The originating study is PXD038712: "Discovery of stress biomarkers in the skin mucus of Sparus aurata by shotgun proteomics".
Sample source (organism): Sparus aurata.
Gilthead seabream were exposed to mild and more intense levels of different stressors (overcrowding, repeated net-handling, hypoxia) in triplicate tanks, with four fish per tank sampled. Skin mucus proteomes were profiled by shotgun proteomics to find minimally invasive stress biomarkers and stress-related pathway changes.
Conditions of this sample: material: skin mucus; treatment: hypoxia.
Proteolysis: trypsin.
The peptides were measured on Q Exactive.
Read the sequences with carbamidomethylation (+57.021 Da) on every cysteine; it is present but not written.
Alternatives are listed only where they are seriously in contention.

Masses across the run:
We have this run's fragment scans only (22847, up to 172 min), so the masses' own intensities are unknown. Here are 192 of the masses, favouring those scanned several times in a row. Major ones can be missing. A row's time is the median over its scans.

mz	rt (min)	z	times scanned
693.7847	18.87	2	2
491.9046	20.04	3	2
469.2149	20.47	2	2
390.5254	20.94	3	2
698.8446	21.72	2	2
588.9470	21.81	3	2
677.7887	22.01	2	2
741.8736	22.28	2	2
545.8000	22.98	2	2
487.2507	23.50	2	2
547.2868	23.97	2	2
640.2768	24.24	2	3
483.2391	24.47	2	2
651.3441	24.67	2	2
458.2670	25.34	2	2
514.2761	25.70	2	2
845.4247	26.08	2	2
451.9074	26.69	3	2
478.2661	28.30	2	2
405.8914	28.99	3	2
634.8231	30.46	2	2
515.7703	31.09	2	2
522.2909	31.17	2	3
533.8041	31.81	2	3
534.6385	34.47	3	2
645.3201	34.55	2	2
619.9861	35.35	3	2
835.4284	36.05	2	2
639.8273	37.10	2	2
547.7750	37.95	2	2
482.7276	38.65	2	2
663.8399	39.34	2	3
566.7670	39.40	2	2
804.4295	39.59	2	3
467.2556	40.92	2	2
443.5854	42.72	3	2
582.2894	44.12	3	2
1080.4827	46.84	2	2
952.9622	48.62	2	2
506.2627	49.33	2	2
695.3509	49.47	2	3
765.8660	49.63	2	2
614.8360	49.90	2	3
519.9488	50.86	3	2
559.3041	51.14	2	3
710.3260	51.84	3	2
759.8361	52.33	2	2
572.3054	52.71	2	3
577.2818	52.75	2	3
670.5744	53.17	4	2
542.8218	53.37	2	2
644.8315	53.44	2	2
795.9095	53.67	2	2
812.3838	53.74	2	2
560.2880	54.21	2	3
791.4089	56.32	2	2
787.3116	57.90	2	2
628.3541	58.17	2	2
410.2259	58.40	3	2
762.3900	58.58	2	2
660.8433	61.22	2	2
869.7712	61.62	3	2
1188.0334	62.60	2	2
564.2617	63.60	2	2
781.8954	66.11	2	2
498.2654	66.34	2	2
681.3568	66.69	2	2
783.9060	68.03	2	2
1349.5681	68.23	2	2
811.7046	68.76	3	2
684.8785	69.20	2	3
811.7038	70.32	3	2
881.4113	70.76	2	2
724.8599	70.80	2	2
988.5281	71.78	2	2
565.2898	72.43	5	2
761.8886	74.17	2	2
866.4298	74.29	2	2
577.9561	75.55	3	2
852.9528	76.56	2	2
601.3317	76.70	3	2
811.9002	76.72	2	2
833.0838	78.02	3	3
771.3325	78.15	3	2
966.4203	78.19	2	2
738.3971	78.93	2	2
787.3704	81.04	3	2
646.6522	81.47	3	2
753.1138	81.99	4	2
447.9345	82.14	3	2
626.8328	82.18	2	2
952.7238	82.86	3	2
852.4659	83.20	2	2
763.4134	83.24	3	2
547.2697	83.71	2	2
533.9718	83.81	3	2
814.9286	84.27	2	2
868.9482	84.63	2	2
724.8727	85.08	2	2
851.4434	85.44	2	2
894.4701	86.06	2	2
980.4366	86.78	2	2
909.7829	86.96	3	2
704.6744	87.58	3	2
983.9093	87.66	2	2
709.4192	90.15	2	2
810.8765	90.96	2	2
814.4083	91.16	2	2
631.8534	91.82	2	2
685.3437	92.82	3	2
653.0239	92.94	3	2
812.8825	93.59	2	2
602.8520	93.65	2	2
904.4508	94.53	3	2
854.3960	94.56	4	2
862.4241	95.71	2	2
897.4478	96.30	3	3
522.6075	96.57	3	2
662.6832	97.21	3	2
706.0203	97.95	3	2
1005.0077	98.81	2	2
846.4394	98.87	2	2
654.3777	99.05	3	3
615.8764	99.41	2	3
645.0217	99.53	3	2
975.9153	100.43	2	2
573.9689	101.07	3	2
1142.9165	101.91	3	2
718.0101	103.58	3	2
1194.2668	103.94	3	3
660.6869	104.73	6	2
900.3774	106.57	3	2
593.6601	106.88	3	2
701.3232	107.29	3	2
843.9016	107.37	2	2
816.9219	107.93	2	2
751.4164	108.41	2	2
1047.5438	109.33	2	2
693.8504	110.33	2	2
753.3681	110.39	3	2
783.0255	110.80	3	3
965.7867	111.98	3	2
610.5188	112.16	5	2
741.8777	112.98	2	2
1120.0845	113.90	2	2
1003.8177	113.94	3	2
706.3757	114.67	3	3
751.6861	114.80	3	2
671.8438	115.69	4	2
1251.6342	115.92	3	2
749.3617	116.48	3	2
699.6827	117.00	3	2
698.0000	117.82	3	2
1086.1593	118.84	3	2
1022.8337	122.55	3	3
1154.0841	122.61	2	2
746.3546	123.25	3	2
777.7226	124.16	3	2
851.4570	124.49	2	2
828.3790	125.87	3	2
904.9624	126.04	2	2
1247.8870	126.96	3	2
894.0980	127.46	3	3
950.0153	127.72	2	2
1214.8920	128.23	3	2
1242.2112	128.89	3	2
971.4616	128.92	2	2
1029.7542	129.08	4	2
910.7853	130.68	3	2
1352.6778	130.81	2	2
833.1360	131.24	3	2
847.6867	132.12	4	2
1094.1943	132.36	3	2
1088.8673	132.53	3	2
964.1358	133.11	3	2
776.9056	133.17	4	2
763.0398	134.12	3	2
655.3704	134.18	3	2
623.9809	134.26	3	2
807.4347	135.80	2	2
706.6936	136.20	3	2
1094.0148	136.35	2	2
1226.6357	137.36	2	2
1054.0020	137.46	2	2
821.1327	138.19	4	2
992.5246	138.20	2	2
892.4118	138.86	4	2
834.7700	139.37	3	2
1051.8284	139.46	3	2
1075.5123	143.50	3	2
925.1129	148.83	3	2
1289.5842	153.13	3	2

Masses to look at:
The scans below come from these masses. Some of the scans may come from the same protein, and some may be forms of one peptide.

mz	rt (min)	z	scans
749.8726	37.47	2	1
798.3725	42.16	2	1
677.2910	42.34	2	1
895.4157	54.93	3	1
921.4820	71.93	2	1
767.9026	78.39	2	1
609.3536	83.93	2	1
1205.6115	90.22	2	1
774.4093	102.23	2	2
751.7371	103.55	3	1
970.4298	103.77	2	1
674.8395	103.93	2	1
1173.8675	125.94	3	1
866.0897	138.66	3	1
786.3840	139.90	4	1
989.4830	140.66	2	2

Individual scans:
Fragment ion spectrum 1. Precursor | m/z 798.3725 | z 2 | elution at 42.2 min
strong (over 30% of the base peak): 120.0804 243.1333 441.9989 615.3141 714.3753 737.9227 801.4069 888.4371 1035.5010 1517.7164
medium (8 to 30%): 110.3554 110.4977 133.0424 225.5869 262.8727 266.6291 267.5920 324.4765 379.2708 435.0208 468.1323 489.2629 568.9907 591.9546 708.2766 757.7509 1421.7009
Proposed peptides:
1. LETGCFSSPGAGTSPK: 90%
Source protein: Pentraxin 3 (PTX3, A0A671Y7U3)
Matched peaks: immonium F 120.0804, immonium C(cam) 133.0424, b2 243.1333, y5 489.2629, y8 714.3753, y9 801.4069, y10 888.4371, y11 1035.5010

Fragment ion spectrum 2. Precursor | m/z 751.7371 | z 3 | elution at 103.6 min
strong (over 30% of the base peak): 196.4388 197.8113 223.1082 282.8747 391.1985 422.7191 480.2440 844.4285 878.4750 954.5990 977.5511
Proposed peptides:
1. NYLLQHVTIVDLPGTGDRNK: 60%
Source protein: Nuclear GTPase SLIP-GC-like (LOC115575308, A0A671Y207), if the peptide is right
Matched peaks: b3 391.1985, y8^2+ 422.7191, y8 844.4285

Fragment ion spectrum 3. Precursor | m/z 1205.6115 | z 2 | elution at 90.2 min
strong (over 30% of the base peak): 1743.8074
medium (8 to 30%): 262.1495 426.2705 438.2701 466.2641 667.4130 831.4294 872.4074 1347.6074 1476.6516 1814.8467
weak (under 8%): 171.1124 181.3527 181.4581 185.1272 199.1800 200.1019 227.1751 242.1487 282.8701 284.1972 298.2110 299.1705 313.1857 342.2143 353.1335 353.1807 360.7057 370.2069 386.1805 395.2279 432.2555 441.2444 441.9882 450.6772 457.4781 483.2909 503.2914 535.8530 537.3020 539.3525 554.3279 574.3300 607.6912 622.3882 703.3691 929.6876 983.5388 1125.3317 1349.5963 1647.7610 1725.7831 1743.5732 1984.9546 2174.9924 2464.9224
Proposed peptides:
1. LLAQGLAPGLEGSEQDQEAAAVSR: 99%
Source protein: Clustered mitochondria protein homolog (si:ch211-166a6.5, A0A671VX12)
Matched peaks: GL internal 171.1124, LA internal 185.1272, a2 199.1800, AQ internal 200.1019, b2 227.1751, GLA internal 242.1487, y2 262.1495, b3 298.2110, QGL internal 299.1705, LAQ internal 313.1857, LAQG internal 370.2069, b4 426.2705, y4 432.2555, b5-NH3 466.2641, b5 483.2909, y5 503.2914, y6 574.3300, b7 667.4130, y7 703.3691, y8 831.4294, y17^2+ 872.4074, y13 1347.6074, y14 1476.6516, y17-H2O 1725.7831, y17 1743.8074, y18 1814.8467, y20 1984.9546

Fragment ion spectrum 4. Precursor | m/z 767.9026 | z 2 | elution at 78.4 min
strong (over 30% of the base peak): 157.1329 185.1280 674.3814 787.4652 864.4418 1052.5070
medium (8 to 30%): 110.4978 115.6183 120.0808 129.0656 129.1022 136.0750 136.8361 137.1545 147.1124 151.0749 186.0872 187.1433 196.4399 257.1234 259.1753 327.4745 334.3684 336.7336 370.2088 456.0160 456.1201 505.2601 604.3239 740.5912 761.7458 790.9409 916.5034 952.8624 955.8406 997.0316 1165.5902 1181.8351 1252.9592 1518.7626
Proposed peptides:
1. LAGQLGMPYVEASAK: 99%
Source protein: Si:dkey-34d22.2 (rab42b, A0A671WKE2)
Matched peaks: y1-H2O 129.1022, immonium Y 136.0750, y1 147.1124, a2 157.1329, b2 185.1280, AGQ internal 257.1234, b4 370.2088, y5 505.2601, y6 604.3239, y8 864.4418, y10 1052.5070, y11 1165.5902

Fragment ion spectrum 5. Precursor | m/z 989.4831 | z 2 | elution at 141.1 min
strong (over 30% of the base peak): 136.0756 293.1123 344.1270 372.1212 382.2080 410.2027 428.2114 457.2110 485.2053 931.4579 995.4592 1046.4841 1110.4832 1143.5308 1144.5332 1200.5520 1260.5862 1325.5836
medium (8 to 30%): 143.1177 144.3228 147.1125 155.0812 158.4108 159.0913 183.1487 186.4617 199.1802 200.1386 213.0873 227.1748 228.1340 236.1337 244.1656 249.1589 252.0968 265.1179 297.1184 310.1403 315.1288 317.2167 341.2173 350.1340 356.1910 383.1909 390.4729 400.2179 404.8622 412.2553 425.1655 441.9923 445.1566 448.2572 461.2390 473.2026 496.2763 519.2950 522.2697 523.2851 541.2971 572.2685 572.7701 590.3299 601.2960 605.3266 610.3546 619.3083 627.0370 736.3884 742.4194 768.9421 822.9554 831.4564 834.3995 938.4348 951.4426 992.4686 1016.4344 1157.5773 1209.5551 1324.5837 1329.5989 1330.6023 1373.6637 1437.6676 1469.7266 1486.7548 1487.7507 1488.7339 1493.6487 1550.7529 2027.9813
Proposed peptides:
1. EAGGILLDVDGGPFDLM[Oxidation]SR: 99%
Source protein: Inositol-1-monophosphatase (LOC115570187, A0A671WGG2)
Matched peaks: b4-H2O 297.1184, b4 315.1288, a5 400.2179, b5-H2O 410.2027, b5 428.2114, y4 522.2697, b6-H2O 523.2851, b6 541.2971, y9-CH4SO 931.4579, y8 938.4348, y9 995.4592, y10-CH4SO 1046.4841, y10 1110.4832, y11 1209.5551, y12-CH4SO 1260.5862, y12 1324.5837, y12 isotope 1325.5836, y13-CH4SO 1373.6637, y13 1437.6676, y14-CH4SO 1486.7548, y14-CH4SO isotope 1487.7507, y14 1550.7529

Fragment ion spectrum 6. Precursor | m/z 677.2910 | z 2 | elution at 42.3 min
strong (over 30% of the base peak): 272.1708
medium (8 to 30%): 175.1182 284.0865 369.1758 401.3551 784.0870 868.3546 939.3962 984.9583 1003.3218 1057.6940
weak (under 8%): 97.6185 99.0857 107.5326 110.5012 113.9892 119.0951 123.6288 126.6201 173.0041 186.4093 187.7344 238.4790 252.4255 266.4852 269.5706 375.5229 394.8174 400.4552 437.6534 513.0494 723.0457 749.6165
Proposed peptides:
1. EGDIASCYADPR: 90%
Source protein: UDP-glucose 4-epimerase (GALE, A0A671YU19)
Matched peaks: y1 175.1182, y2 272.1708, b3-H2O 284.0865, y7 868.3546, y8 939.3962

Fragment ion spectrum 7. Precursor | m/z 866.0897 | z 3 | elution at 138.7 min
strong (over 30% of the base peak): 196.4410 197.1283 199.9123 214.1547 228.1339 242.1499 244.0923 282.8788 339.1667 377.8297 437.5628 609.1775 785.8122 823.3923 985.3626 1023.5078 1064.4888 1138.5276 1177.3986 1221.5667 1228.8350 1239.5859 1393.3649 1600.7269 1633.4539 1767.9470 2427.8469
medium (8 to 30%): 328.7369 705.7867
Proposed peptides:
1. QINLNETLASCLTDSIDEEFRK: 90%
Source protein: Nuclear GTPase SLIP-GC-like (LOC115575308, A0A671Y207)
Matched peaks: a2 214.1547, IN internal 228.1339, b2 242.1499, NE internal 244.0923, b3-NH3 339.1667, y6 823.3923, y8 1023.5078, y18^2+ 1064.4888, y9 1138.5276, y10-H2O 1221.5667, y10 1239.5859

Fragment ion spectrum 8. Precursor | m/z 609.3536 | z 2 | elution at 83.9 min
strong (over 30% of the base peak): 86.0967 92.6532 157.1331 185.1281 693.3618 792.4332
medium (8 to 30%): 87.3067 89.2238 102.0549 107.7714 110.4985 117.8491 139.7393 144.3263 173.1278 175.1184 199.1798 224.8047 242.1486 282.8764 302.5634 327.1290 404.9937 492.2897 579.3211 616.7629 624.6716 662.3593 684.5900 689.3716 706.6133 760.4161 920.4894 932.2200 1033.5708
Proposed peptides:
1. ALLQVNSAFVR: 99%
Source protein: Clustered mitochondria protein homolog (si:ch211-166a6.5, A0A671VX12)
Matched peaks: immonium L/I 86.0967, a2 157.1331, y1 175.1184, b2 185.1281, LQ internal 242.1486, y4 492.2897, y5 579.3211, y6 693.3618, y7 792.4332, y8 920.4894, y9 1033.5708

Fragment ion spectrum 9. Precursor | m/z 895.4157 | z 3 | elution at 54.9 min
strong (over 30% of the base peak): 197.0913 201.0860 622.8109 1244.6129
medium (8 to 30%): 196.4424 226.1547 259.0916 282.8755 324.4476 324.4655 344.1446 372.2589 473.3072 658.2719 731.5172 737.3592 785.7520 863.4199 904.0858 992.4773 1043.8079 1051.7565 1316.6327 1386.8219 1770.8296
Proposed peptides:
1. [Acetyl]-TAEEQTSEGQHSIPMEGEDITPKK: 60%
Source protein: peptidylprolyl isomerase (FKBP4, A0A671VQE1), if the peptide is right
Matched peaks: b2-H2O 197.0913, b3 344.1446, y3 372.2589, y4 473.3072, y11^2+ 622.8109, y11 1244.6129

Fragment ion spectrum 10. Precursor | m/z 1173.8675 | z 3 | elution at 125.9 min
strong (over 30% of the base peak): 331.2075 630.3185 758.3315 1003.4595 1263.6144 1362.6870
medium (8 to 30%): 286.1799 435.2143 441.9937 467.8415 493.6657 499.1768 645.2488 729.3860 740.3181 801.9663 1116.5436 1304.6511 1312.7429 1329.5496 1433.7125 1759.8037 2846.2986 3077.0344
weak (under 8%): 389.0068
Proposed peptides:
1. GGGESEQIPCPDSANSQSDGLAVFICNVPSDGVR: 90%
Source protein: Complement component 5 (c5, A0A671TKG8)
Matched peaks: y3 331.2075, b6-H2O 499.1768, y6 630.3185, b7 645.2488, y7 729.3860, b8-H2O 740.3181, b8 758.3315, y9 1003.4595, y10 1116.5436, y11 1263.6144, y12 1362.6870, y13 1433.7125

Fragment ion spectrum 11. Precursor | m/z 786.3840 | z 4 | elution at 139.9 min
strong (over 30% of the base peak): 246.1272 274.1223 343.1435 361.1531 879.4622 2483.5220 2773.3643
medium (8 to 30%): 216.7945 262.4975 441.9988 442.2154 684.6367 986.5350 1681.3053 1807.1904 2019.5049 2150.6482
Proposed peptides:
1. CLSVFGNDYDTLDGTGVRDYIHVVDLAK: 60%
Source protein: UDP-glucose 4-epimerase (GALE, A0A671YU19), if the peptide is right
Matched peaks: a2 246.1272, b2 274.1223, b3-H2O 343.1435, b3 361.1531, b4-H2O 442.2154, y16^2+ 879.4622, y18^2+ 986.5350

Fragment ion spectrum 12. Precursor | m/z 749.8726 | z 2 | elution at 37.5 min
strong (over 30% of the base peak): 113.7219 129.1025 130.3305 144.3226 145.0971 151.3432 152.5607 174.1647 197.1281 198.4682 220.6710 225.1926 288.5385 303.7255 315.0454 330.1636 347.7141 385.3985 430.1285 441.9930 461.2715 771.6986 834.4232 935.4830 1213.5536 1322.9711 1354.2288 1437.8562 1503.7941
Proposed peptides:
1. ATIDYTSNTANVTK: 90%
Source protein: Fucose-1-phosphate guanylyltransferase (FPGT, A0A671UVX4)
Matched peaks: y1-H2O 129.1025, a2 145.0971, TID internal 330.1636, y4 461.2715, y8 834.4232, y9 935.4830, y11 1213.5536

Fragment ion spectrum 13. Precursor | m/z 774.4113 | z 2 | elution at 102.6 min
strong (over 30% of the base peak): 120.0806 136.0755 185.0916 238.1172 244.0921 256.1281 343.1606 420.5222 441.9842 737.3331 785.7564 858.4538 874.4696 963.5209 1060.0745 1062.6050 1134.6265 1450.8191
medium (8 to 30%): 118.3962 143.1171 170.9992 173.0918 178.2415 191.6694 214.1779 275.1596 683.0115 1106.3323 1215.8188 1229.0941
Proposed peptides:
1. DQVAFITGGGSGIGLR: 90%
Source protein: Peroxisomal 2,4-dienoyl-CoA reductase [(3E)-enoyl-CoA-producing] (DECR2, A0A671WMU6)
Matched peaks: immonium F 120.0806, b2 244.0921, b3 343.1606, y10 874.4696, y12 1134.6265

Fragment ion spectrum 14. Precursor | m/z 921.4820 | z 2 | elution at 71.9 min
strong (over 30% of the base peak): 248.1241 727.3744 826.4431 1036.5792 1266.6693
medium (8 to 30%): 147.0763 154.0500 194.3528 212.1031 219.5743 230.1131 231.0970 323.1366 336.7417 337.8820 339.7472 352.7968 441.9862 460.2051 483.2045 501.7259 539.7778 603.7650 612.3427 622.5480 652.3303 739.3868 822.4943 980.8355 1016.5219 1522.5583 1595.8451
Proposed peptides:
1. VALRGDDVPLTEQTVTQ: 90%
Source protein: Coatomer subunit zeta (COPZ1, A0A671X9N0)
Matched peaks: y1 147.0763, y2-H2O 230.1131, y2-NH3 231.0970, y2 248.1241, TEQT internal 460.2051, b6 612.3427, b7 727.3744, b14-H2O^2+ 739.3868, b8 826.4431, y9 1016.5219, b10 1036.5792, b12 1266.6693

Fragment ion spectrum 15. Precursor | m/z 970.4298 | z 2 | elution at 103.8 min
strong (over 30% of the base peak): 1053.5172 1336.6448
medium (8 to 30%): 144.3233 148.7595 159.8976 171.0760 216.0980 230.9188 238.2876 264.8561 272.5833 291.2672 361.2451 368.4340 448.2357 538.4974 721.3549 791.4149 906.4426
Proposed peptides:
1. GSTNEDPWFDSDEVLTK: 90%
Source protein: B30.2/SPRY domain-containing protein (LOC115578220, A0A671WVN1)
Matched peaks: TN internal 216.0980, y3 361.2451, y7 791.4149, y8 906.4426, y9 1053.5172, y11 1336.6448

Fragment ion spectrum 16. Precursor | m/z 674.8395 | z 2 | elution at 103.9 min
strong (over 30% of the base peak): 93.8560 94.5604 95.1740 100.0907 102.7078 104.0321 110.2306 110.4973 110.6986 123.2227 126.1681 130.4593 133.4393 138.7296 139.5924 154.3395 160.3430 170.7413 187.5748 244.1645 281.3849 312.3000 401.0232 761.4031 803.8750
Proposed peptides:
1. TICVNTGACKPK: 40%
Source protein: NK-lysin (LOC115597422, A0A671U0E6), if the peptide is right
Matched peaks: y2 244.1645, y7 761.4031

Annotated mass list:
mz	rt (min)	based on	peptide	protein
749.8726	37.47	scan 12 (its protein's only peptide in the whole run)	ATIDYTSNTANVTK	FPGT (rests on one peptide)
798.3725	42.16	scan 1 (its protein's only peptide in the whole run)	LETGCFSSPGAGTSPK	PTX3 (rests on one peptide)
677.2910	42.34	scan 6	EGDIASCYADPR	GALE
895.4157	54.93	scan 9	[Acetyl]-TAEEQTSEGQHSIPMEGEDITPKK (uncertain)	FKBP4, if the peptide is right
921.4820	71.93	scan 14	VALRGDDVPLTEQTVTQ	COPZ1
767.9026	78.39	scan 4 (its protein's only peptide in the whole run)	LAGQLGMPYVEASAK	rab42b (rests on one peptide)
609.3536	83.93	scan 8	ALLQVNSAFVR	si:ch211-166a6.5
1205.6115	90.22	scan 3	LLAQGLAPGLEGSEQDQEAAAVSR	si:ch211-166a6.5
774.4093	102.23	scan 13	DQVAFITGGGSGIGLR	DECR2
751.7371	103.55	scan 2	NYLLQHVTIVDLPGTGDRNK (uncertain)	Nuclear GTPase SLIP-GC-like (A0A671Y207), if the peptide is right
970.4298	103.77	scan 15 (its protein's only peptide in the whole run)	GSTNEDPWFDSDEVLTK	B30.2/SPRY domain-containing protein (A0A671WVN1) (rests on one peptide)
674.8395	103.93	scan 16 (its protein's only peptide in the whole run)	TICVNTGACKPK (only a guess)	NK-lysin (A0A671U0E6), if the peptide is right (rests on one peptide)
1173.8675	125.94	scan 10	GGGESEQIPCPDSANSQSDGLAVFICNVPSDGVR	Complement component 5 (A0A671TKG8)
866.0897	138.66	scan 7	QINLNETLASCLTDSIDEEFRK	Nuclear GTPase SLIP-GC-like (A0A671Y207)
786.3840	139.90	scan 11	CLSVFGNDYDTLDGTGVRDYIHVVDLAK (uncertain)	GALE, if the peptide is right
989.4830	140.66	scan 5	EAGGILLDVDGGPFDLM[Oxidation]SR	Inositol-1-monophosphatase (A0A671WGG2)

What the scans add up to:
- Scans 3 and 8: 2 peptides of Clustered mitochondria protein homolog (si:ch211-166a6.5, A0A671VX12). These scans cover residues 373-383 and 469-492 of its 1405 residues.